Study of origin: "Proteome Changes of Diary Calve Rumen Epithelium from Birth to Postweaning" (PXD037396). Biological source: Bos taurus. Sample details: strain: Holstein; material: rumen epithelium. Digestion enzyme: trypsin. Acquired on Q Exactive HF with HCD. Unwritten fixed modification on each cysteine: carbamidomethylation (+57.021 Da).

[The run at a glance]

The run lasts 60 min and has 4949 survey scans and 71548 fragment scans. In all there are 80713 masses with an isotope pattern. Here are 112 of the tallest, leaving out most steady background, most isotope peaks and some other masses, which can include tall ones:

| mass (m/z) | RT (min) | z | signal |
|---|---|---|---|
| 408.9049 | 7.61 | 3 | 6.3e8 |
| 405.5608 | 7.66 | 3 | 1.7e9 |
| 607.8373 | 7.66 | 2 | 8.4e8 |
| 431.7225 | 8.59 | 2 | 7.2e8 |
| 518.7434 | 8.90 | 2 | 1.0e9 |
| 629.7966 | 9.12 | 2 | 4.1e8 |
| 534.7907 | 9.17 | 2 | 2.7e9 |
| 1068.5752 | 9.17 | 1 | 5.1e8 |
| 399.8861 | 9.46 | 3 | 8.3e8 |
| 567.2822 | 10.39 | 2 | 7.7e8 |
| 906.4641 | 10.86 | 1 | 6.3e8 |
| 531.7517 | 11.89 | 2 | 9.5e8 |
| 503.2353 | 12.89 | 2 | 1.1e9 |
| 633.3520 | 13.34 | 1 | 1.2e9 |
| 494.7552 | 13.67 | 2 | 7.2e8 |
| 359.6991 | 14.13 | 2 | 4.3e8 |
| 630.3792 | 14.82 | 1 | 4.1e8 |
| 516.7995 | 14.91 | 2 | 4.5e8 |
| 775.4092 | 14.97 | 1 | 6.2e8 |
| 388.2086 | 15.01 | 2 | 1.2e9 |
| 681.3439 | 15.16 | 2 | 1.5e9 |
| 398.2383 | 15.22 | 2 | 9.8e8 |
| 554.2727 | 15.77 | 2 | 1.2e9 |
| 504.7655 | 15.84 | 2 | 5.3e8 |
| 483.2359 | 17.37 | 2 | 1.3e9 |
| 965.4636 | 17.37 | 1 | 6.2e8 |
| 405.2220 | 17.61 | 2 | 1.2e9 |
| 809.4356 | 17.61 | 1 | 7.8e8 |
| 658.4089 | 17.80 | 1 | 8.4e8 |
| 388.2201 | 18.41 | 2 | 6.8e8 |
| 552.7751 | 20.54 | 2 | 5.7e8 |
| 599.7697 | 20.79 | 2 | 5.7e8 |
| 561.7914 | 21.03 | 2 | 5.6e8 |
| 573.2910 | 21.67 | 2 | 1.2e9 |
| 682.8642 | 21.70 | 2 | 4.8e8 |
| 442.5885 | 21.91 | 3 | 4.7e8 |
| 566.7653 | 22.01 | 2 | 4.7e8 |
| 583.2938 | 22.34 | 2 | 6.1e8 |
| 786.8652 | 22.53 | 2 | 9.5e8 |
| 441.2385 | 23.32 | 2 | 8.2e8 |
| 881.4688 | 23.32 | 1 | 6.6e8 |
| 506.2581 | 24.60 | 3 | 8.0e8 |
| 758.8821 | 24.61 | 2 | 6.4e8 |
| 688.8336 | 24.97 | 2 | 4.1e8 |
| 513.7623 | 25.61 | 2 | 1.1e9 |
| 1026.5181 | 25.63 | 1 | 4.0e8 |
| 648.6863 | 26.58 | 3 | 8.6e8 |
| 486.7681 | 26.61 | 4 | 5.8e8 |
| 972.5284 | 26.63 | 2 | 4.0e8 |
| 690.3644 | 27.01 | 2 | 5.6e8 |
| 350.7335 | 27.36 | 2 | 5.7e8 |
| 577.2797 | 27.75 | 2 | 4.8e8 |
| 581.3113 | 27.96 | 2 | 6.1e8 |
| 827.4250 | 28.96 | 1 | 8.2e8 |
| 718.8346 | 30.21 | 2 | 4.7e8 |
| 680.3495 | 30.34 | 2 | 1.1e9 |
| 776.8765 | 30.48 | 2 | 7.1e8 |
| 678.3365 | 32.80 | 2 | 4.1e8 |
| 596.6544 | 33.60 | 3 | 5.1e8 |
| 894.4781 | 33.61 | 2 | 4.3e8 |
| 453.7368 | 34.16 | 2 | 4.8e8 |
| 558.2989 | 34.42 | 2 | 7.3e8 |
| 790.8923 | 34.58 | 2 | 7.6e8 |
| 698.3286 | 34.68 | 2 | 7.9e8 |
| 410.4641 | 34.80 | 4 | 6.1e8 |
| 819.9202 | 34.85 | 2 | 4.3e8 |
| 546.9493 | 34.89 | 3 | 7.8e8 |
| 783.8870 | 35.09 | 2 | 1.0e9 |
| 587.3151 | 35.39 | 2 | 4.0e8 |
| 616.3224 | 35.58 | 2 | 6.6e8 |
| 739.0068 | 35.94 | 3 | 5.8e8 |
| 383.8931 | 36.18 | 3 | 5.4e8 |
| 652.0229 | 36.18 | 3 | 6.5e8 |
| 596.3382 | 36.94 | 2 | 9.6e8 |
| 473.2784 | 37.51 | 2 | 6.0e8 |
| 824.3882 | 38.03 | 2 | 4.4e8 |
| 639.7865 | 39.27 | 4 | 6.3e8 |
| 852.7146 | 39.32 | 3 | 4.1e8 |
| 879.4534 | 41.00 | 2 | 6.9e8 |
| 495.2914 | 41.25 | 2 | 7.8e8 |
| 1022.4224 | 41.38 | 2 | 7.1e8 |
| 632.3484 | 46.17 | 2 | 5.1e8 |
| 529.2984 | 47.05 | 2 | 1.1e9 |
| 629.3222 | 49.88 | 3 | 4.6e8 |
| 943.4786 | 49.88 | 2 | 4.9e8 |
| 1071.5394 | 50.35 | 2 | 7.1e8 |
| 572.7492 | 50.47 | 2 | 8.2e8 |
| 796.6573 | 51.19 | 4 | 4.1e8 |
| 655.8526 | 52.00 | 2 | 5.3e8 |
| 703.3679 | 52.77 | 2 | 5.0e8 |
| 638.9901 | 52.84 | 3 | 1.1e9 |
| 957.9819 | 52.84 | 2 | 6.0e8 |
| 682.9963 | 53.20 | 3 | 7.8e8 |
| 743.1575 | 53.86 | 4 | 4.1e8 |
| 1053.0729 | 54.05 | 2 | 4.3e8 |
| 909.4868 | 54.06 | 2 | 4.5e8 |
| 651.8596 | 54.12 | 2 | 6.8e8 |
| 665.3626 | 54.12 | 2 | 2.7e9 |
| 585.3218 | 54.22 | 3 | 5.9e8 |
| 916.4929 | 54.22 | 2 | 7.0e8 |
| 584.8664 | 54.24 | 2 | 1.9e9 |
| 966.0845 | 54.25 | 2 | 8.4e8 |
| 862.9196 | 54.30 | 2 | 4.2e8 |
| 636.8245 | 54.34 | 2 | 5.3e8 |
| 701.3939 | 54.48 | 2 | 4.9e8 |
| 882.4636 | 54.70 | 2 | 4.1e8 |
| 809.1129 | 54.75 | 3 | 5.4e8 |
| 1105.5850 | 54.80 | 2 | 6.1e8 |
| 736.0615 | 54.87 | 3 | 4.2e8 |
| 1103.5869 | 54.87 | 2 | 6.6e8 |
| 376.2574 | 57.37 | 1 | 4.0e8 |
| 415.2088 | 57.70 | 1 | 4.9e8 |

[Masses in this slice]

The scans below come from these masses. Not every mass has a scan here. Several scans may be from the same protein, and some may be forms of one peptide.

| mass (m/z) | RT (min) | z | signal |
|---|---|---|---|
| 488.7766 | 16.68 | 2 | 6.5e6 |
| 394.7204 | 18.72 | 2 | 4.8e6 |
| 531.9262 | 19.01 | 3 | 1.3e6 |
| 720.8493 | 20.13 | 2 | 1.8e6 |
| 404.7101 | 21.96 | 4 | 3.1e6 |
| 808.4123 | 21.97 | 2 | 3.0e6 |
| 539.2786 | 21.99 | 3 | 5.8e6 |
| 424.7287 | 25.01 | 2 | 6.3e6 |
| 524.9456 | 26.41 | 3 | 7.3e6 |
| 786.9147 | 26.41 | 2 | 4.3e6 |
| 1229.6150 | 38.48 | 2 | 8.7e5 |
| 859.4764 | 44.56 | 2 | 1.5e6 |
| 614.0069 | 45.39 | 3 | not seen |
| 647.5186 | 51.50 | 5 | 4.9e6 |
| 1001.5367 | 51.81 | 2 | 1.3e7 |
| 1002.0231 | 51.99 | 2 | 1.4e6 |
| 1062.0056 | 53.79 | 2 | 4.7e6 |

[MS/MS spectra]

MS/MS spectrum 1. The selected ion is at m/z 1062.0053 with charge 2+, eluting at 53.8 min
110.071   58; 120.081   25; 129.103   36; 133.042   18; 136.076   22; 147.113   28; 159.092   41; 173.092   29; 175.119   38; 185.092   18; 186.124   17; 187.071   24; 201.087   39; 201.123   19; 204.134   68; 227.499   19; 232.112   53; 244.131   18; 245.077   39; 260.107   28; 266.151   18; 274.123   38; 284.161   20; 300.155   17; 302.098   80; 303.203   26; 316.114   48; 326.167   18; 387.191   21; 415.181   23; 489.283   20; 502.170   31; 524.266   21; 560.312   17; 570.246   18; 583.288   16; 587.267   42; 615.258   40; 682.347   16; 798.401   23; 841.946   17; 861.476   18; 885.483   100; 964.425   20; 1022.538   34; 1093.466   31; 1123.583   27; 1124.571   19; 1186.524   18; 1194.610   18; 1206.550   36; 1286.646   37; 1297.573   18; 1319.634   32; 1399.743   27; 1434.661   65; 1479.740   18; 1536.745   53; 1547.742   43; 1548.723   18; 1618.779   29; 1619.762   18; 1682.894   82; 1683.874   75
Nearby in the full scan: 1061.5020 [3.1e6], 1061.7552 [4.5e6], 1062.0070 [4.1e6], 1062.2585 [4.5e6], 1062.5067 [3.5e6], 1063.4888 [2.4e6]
Fragment assignments:
- 175.119: y1 +R
- 964.425: y7
- 1093.466: y8 +E
- 1206.550: y9 +I
- 1319.634: y10 +I
- 1434.661: y11 +D
- 1547.742: y12 +I
- 1618.779: y13 +A
- 244.131: b2 +DK
- 300.155: internal AID
- 110.071: immonium H
- 120.081: immonium F
- 136.076: immonium Y
- 159.092: immonium W
Peptide call: DKNFAIDIIESTHDYWR - 95%

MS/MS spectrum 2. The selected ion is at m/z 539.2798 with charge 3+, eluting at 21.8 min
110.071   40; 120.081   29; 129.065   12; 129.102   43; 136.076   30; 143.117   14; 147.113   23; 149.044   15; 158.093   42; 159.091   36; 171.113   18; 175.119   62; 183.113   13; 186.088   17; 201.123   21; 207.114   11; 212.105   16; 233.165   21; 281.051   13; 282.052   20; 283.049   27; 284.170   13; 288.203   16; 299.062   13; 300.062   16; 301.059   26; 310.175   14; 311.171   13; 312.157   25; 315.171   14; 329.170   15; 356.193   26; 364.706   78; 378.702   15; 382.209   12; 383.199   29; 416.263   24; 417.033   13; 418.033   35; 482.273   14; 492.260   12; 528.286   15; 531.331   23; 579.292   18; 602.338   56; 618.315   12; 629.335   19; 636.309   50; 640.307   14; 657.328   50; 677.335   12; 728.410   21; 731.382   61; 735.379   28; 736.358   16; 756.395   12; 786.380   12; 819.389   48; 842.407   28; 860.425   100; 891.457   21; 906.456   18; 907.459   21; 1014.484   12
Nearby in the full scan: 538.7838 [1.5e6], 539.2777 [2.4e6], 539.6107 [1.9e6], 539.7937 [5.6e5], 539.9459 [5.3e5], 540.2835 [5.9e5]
Fragment assignments:
- 175.119: y1 +R
- 288.203: y2 +L
- 416.263: y3 +Q
- 602.338: y4 +W
- 731.382: y5 +E
- 860.425: y6 +E
- 528.286: b4
- 657.328: b5 +E
- 329.170: b5 2+
- 756.395: b6 +V
- 378.702: b6 2+
- 1014.484: b8 +EE
- 158.093: y1-NH3
- 842.407: y6-H2O
- 640.307: b5-NH3
- 629.335: a5
- 159.091: immonium W
Peptide call: RKENEVEEWQLR - 99%

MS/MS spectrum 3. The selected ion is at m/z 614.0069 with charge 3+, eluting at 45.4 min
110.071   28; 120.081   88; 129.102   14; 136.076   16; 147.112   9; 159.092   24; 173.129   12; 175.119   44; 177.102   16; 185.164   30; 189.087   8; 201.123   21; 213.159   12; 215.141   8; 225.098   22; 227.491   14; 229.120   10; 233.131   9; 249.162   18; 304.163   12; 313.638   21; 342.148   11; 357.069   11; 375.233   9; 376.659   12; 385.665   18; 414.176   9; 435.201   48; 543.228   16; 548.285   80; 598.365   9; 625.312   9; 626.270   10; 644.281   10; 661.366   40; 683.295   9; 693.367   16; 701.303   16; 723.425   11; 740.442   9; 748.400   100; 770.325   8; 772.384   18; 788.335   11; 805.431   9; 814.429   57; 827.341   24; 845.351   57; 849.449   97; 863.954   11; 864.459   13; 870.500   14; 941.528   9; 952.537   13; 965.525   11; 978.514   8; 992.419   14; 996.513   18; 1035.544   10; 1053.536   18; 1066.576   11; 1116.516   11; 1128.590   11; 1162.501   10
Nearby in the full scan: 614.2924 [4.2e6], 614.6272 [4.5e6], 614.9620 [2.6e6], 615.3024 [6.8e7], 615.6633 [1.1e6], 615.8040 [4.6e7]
Fragment assignments:
- 175.119: y1 +R
- 375.233: y3 +IS
- 693.367: y12 2+
- 814.429: y14 2+ +EL
- 863.954: y15 2+ +V
- 213.159: b2 +IV
- 805.431: y14-H2O 2+
- 185.164: a2
- 864.459: y15 2+ isotope
Peptide call: IVELAQLGIRPCDISR - 90%

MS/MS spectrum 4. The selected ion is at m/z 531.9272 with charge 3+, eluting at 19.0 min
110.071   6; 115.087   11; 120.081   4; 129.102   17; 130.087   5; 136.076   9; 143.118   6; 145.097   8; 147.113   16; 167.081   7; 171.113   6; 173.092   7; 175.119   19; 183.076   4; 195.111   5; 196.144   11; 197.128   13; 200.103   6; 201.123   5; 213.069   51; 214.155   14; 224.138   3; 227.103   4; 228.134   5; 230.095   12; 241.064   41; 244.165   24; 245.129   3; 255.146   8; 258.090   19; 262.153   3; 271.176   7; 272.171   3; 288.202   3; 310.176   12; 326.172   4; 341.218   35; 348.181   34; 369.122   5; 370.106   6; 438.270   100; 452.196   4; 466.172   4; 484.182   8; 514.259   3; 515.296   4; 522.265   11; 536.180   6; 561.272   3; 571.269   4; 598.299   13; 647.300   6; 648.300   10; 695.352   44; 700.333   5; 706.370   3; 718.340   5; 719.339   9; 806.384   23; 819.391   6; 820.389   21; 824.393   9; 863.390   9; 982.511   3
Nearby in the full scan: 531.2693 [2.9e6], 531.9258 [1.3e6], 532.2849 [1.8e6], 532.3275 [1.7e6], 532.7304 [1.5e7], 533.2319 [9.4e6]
Fragment assignments:
- 147.113: y1 +K
- 310.176: y2 +Y
- 171.113: b2 +IG
- 129.102: y1-H2O
- 130.087: y1-NH3
- 143.118: a2
- 110.071: immonium H
- 136.076: immonium Y
Peptide call: IGNLAQQGHYDSYK - 60%; alternatively something else - 40%

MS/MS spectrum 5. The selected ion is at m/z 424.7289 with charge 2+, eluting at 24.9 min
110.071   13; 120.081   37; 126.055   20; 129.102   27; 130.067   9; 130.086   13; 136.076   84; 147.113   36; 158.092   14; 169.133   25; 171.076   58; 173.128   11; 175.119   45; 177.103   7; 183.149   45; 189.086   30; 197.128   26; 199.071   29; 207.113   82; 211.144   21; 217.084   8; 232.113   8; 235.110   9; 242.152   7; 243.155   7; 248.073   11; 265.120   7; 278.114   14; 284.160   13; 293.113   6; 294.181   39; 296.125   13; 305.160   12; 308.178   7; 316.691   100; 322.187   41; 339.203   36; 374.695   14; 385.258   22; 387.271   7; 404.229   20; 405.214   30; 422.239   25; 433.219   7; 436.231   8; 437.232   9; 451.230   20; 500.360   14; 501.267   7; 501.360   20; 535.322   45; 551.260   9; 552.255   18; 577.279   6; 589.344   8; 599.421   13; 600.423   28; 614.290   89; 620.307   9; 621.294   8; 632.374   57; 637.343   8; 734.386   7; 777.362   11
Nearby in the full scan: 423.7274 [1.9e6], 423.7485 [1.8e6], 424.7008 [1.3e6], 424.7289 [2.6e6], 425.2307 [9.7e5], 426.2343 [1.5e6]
Fragment assignments:
- 147.113: y1 +K
- 294.181: y2 +F
- 422.239: y3 +Q
- 535.322: y4 +L
- 632.374: y5 +P
- 316.691: y5 2+
- 217.084: b2 +ES
- 129.102: y1-H2O
- 130.086: y1-NH3
- 404.229: y3-H2O
- 405.214: y3-NH3
- 308.178: y5-NH3 2+
- 199.071: b2-H2O
- 296.125: b3-H2O
- 189.086: a2
- 339.203: internal PLQ
- 120.081: immonium F
Peptide call: ESPLQFK - 99%

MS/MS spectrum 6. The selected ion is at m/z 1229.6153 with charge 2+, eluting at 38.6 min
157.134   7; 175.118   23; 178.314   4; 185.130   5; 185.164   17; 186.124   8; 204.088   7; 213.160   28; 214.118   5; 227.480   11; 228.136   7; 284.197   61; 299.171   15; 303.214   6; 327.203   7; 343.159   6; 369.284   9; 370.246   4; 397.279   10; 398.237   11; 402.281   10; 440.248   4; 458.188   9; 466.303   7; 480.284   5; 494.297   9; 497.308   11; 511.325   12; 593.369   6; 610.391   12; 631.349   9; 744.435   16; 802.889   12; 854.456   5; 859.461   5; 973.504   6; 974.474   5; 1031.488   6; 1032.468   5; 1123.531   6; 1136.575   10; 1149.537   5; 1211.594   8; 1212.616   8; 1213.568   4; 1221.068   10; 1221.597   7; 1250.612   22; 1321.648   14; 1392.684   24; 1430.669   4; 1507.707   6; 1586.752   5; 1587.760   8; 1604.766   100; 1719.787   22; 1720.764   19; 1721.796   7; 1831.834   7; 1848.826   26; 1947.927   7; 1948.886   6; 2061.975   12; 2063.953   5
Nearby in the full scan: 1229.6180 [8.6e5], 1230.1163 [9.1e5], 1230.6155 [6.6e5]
Fragment assignments:
- 175.118: y1 +R
- 303.214: y2 +K
- 402.281: y3 +V
- 631.349: y5 +ND
- 744.435: y6 +I
- 859.461: y7 +D
- 973.504: y8 +N
- 1136.575: y9 +Y
- 1250.612: y10 +N
- 1321.648: y11 +A
- 1392.684: y12 +A
- 1507.707: y13 +D
- 1604.766: y14 +P
- 802.889: y14 2+
- 1719.787: y15 +D
- 1848.826: y16 +E
- 1947.927: y17 +V
- 2061.975: y18 +N
- 1031.488: y18 2+
- 1123.531: y20 2+ +AI
- 213.160: b2 +VI
- 284.197: b3 +A
- 397.279: b4 +I
- 511.325: b5 +N
- 610.391: b6 +V
- 854.456: b8 +ED
- 1586.752: y14-H2O
- 1587.760: y14-NH3
- 1831.834: y16-NH3
- 494.297: b5-NH3
- 593.369: b6-NH3
- 185.164: a2
- 369.284: a4
- 157.134: internal IA-CO
- 185.130: internal IA
- 186.124: internal NV-CO
- 214.118: internal NV
- 228.136: internal IN
- 299.171: internal AIN
- 327.203: internal INV
- 343.159: internal NVE
- 398.237: internal AINV
- 458.188: internal NVED
Peptide call: VIAINVEDPDAANYNDINDVKR - 99%

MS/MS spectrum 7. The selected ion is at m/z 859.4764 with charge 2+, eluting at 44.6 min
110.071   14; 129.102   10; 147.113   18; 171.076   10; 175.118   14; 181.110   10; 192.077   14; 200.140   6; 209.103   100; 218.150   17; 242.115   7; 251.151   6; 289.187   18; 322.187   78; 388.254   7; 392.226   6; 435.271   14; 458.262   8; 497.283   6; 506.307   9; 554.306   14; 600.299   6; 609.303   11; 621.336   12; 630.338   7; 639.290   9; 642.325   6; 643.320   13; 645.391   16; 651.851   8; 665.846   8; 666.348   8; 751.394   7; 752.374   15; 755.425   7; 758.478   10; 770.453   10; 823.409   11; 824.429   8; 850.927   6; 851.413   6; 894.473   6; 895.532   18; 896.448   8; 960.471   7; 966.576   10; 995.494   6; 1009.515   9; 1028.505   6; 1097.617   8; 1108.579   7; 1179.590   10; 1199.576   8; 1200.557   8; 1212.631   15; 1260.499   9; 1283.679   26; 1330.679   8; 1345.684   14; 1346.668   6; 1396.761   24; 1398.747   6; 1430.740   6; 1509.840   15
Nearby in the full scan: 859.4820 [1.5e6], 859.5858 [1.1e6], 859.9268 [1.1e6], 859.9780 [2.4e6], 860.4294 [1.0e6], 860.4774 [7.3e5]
Fragment assignments:
- 147.113: y1 +K
- 218.150: y2 +A
- 289.187: y3 +A
- 388.254: y4 +V
- 645.391: y7 +SGL
- 758.478: y8 +I
- 895.532: y9 +H
- 966.576: y10 +A
- 1097.617: y11 +M
- 1212.631: y12 +D
- 1283.679: y13 +A
- 1396.761: y14 +L
- 1509.840: y15 +L
- 755.425: y15 2+
- 209.103: b2 +AH
- 322.187: b3 +L
- 435.271: b4 +L
- 506.307: b5 +A
- 621.336: b6 +D
- 752.374: b7 +M
- 823.409: b8 +A
- 960.471: b9 +H
- 609.303: b12 2+ +ISG
- 1330.679: b13 +L
- 665.846: b13 2+
- 129.102: y1-H2O
- 200.140: y2-H2O
- 600.299: b12-H2O 2+
- 181.110: a2
- 251.151: internal HL
- 110.071: immonium H
- 666.348: b13 2+ isotope
Peptide call: AHLLADMAHISGLVAAK - 99%

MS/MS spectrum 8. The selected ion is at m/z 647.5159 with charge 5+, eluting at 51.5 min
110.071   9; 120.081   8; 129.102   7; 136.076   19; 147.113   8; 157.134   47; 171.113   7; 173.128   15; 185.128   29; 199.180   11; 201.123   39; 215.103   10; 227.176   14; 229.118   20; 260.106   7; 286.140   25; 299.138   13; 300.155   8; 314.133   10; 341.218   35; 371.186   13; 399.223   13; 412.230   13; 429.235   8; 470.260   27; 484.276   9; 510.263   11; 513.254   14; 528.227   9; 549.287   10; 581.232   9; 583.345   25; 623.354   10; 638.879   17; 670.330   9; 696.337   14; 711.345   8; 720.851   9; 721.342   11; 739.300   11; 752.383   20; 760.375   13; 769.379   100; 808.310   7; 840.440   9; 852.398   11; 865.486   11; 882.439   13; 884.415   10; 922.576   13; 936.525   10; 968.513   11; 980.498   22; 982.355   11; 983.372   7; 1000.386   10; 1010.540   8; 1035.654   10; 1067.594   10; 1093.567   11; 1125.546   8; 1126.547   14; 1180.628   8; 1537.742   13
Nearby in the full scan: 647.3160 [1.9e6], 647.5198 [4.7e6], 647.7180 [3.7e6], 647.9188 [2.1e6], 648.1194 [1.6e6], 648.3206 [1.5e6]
Fragment assignments:
- 147.113: y1 +K
- 412.230: y3 +HQ
- 549.287: y4 +H
- 882.439: y6 +WF
- 1010.540: y7 +K
- 1125.546: y8 +D
- 670.330: y10 2+ +DV
- 720.851: y11 2+ +T
- 1537.742: y12 +P
- 769.379: y12 2+
- 513.254: y12 3+
- 185.128: b2 +AI
- 399.223: b4 +VD
- 470.260: b5 +A
- 583.345: b6 +L
- 129.102: y1-H2O
- 760.375: y12-H2O 2+
- 157.134: a2
- 286.140: internal VDA
- 300.155: internal DAL
- 314.133: internal PTD
- 528.227: internal PTDVD
- 110.071: immonium H
- 120.081: immonium F
- 1126.547: y8 isotope
Peptide call: AIVDALPPPCESACTIPTDVDKWFHHQK isolated at M+1 - 90%

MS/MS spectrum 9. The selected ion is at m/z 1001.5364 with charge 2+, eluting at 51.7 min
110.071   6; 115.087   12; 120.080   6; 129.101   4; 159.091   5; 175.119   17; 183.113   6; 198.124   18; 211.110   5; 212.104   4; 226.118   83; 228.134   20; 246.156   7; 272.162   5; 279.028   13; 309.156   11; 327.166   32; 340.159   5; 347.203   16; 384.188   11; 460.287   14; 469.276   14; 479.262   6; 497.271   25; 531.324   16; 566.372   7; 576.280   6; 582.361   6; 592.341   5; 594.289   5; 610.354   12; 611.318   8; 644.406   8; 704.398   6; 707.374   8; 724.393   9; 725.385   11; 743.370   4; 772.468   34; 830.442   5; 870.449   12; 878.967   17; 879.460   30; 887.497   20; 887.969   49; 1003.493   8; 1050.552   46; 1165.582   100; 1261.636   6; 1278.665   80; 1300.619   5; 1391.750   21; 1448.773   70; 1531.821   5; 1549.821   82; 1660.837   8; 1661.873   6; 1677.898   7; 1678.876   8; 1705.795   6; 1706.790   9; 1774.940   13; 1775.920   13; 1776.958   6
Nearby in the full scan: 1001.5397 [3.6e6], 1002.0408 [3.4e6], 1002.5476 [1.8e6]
Fragment assignments:
- 175.119: y1 +R
- 246.156: y2 +A
- 347.203: y3 +T
- 460.287: y4 +L
- 531.324: y5 +A
- 644.406: y6 +L
- 772.468: y7 +Q
- 887.497: y8 +D
- 1050.552: y9 +Y
- 1165.582: y10 +D
- 1278.665: y11 +I
- 1391.750: y12 +L
- 1448.773: y13 +G
- 1549.821: y14 +T
- 1774.940: y16 +PQ
- 887.969: y16 2+
- 228.134: b2 +LN
- 611.318: b6
- 724.393: b7 +L
- 1261.636: y11-NH3
- 1531.821: y14-H2O
- 1660.837: y15-NH3
- 830.442: y15-H2O 2+
- 878.967: y16-H2O 2+
- 879.460: y16-NH3 2+
- 211.110: b2-NH3
- 594.289: b6-NH3
- 707.374: b7-NH3
- 198.124: internal PQ-CO
- 212.104: internal NP
- 226.118: internal PQ
- 272.162: internal TGL
- 309.156: internal PQT-H2O
- 327.166: internal PQT
- 340.159: internal NPQ
- 384.188: internal PQTG
- 497.271: internal PQTGL
- 610.354: internal PQTGLI
Peptide call: LNPQTGLIDYDQLALTAR - 99%

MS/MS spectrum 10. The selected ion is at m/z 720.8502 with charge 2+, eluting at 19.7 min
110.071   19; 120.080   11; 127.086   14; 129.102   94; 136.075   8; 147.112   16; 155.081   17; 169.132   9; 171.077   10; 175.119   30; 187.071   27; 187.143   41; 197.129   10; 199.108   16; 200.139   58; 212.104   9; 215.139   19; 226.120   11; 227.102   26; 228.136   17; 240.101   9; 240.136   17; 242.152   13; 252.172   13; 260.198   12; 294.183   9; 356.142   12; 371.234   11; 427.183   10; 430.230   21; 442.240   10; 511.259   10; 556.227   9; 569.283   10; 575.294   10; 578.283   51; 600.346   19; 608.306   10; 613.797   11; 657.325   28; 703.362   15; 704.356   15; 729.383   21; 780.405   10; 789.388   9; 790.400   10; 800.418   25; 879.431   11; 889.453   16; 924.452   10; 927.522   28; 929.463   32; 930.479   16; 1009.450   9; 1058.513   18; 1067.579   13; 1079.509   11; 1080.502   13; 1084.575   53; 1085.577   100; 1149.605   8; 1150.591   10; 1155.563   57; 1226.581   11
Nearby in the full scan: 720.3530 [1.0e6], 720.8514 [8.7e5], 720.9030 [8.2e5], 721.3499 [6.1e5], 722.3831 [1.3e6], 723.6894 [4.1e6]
Fragment assignments:
- 175.119: y1 +R
- 371.234: y3 +PV
- 600.346: y6 +GTA
- 729.383: y7 +E
- 800.418: y8 +A
- 929.463: y9 +E
- 1058.513: y10 +E
- 1155.563: y11 +P
- 578.283: y11 2+
- 187.071: b2 +EG
- 569.283: y11-H2O 2+
- 356.142: internal PEE
- 427.183: internal PEEA
- 556.227: internal PEEAE
Peptide call: EGVPEEAEGTAPVR - 99%

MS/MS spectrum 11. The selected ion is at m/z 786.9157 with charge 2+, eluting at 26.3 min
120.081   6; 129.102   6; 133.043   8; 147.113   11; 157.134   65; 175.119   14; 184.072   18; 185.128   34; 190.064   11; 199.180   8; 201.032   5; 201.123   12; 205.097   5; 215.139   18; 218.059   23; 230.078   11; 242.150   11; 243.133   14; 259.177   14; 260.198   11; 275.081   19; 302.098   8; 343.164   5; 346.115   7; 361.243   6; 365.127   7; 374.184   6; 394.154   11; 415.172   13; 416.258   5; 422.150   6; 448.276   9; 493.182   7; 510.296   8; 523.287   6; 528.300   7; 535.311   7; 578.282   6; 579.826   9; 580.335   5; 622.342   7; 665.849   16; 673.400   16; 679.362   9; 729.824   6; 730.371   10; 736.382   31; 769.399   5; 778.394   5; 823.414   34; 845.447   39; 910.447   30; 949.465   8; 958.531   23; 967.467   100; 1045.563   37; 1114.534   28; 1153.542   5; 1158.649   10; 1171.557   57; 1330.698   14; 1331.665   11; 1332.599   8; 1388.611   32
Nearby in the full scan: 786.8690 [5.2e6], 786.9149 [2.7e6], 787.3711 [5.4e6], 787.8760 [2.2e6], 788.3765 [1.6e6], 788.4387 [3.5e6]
Fragment assignments:
- 175.119: y1 +R
- 416.258: y4 +VAA
- 673.400: y6 +KE
- 845.447: y8 +GD
- 958.531: y9 +L
- 1045.563: y10 +S
- 523.287: y10 2+
- 1158.649: y11 +L
- 579.826: y11 2+
- 1330.698: y13 +GD
- 665.849: y13 2+
- 730.371: y14 2+ +E
- 243.133: b2 +LE
- 215.139: a2
- 778.394: precursor-NH3 2+
- 302.098: internal EGD
Peptide call: LEGDLSLGDKEVAAR - 99%
Probable co-eluting peptide: AIGCGFGSSGGSSSTIK [z=2] - y1 147.113, b2 185.128, b3 242.150, y2 260.198, y3 361.243, y4 448.276, y5 535.311, y6 622.342, y7 679.362, y8 736.382, y9 823.414, y10 910.447, y11 967.467, y12 1114.534, y13 1171.557, y15 1388.611

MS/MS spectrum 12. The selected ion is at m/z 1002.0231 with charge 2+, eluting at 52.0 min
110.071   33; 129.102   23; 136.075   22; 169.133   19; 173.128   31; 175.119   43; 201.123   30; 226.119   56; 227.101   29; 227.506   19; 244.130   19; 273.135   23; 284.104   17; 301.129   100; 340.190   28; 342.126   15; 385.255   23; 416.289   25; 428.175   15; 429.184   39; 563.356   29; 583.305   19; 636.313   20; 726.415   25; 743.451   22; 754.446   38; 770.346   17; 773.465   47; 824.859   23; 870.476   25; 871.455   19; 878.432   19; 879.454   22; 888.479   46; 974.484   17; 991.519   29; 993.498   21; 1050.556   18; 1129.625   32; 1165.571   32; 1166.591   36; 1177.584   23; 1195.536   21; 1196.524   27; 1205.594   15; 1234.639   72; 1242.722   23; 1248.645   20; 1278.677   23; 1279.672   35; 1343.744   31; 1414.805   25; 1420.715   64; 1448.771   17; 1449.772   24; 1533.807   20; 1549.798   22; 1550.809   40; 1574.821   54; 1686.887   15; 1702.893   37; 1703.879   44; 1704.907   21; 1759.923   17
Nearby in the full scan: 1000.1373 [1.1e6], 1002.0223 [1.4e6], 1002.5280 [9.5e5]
Fragment assignments:
- 175.119: y1 +R
- 636.313: y5
- 878.432: y7 +LE
- 991.519: y8 +L
- 1234.639: y11 +GSV
- 1420.715: y12 +W
- 1533.807: y13 +L
- 1759.923: y15 +PE
- 244.130: b2 +KD
- 583.305: b5 +PEL
- 974.484: y8-NH3
- 871.455: y15-H2O 2+
- 226.119: b2-H2O
- 227.101: b2-NH3
- 1550.809: b14-H2O
- 993.498: precursor-NH3 2+
- 428.175: internal ESNP
- 136.075: immonium Y
Peptide call: KDPELWGSVLLESNPYR - 90%

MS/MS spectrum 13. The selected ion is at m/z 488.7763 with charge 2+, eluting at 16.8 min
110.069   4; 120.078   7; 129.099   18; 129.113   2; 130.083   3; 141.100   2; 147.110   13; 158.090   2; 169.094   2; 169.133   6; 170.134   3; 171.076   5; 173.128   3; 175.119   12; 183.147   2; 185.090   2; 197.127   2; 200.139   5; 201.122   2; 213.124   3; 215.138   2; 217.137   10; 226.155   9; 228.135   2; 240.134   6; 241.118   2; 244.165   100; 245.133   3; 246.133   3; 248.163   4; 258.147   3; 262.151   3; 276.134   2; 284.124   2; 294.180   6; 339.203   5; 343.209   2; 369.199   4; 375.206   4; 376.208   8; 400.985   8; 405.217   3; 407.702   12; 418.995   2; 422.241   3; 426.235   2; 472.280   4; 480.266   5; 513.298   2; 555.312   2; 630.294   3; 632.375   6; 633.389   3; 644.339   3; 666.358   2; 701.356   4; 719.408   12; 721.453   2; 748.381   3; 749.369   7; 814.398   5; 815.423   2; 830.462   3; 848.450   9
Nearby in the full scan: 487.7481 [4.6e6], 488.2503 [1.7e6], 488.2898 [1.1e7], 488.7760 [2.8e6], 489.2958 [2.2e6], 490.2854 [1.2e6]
Compared with scan 5, the neutral mass is about 128.09 Da heavier. Recurring here: that scan's y2, y3 and y5.
Fragment assignments:
- 294.180: y2 +FK
- 422.241: y3 +Q
- 632.375: y5 +PL
- 719.408: y6 +S
- 848.450: y7 +E
- 258.147: b2 +KE
- 555.312: b5 +SPL
- 405.217: y3-NH3
- 240.134: b2-H2O
- 241.118: b2-NH3
- 480.266: precursor-NH3 2+
Peptide call: KESPLQFK - 99%

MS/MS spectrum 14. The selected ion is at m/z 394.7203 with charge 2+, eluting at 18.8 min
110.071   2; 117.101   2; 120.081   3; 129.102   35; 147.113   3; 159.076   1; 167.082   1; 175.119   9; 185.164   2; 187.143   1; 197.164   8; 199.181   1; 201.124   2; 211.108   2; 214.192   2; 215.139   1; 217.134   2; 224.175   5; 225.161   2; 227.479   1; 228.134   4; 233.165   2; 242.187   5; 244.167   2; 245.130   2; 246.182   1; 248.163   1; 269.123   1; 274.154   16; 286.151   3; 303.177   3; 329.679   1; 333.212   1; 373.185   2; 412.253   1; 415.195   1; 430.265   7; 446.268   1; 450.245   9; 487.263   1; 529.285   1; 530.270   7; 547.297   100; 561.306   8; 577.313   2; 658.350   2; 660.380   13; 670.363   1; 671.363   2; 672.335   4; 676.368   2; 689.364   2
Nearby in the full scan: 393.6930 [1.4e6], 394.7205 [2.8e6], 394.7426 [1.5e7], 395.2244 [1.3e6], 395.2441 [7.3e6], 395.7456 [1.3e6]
Fragment assignments:
- 147.113: y1 +K
- 246.182: y2 +V
- 333.212: y3 +S
- 430.265: y4 +P
- 561.306: y5 +M
- 689.364: y6 +Q
- 228.134: b2 +VQ
- 129.102: y1-H2O
- 412.253: y4-H2O
- 672.335: y6-NH3
- 211.108: b2-NH3
Peptide call: VQMPSVK - 90%

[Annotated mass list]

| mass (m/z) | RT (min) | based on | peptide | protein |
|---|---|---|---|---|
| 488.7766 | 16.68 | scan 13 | KESPLQFK | EZR |
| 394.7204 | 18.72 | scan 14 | VQMPSVK | AHNAK2 |
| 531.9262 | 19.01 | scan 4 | IGNLAQQGHYDSYK (uncertain) | PAX9, if the peptide is right |
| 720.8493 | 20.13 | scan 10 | EGVPEEAEGTAPVR | AHNAK2 |
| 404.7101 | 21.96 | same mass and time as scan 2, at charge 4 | RKENEVEEWQLR | EZR |
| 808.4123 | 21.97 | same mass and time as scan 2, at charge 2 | RKENEVEEWQLR | EZR |
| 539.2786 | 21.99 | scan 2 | RKENEVEEWQLR | EZR |
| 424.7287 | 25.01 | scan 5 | ESPLQFK | EZR |
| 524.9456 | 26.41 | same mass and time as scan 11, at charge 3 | LEGDLSLGDKEVAAR | AHNAK2 |
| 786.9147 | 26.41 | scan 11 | LEGDLSLGDKEVAAR | AHNAK2 |
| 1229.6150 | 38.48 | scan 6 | VIAINVEDPDAANYNDINDVKR | PPA1 |
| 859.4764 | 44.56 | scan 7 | AHLLADMAHISGLVAAK | SHMT2 |
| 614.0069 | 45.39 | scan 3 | IVELAQLGIRPCDISR | PAX9 |
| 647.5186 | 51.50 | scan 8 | AIVDALPPPCESACTIPTDVDKWFHHQK isolated at M+1 | PPA1 |
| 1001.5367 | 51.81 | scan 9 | LNPQTGLIDYDQLALTAR | SHMT2 |
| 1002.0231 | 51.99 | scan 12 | KDPELWGSVLLESNPYR | CLTC |
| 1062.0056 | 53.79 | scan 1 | DKNFAIDIIESTHDYWR | PPA1 |

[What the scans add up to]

- Scans 1, 6 and 8: 3 peptides of Inorganic pyrophosphatase (PPA1, P37980). These scans cover residues 156-177, 212-228 and 261-288 of its 289 residues.
- Scans 2, 5 and 13: 3 peptides of Ezrin (EZR, P31976). These scans cover residues 72-79 and 437-448 of its 581 residues.
- Scans 7 and 9: 2 peptides of Serine hydroxymethyltransferase, mitochondrial (SHMT2, Q3SZ20). These scans cover residues 197-214 and 246-262 of its 504 residues.
- Scans 10, 11 and 14: 3 peptides of AHNAK nucleoprotein 2 (AHNAK2, A0A3Q1MK97). These scans cover residues 365-378, 596-602 and 652-666 of its 5697 residues.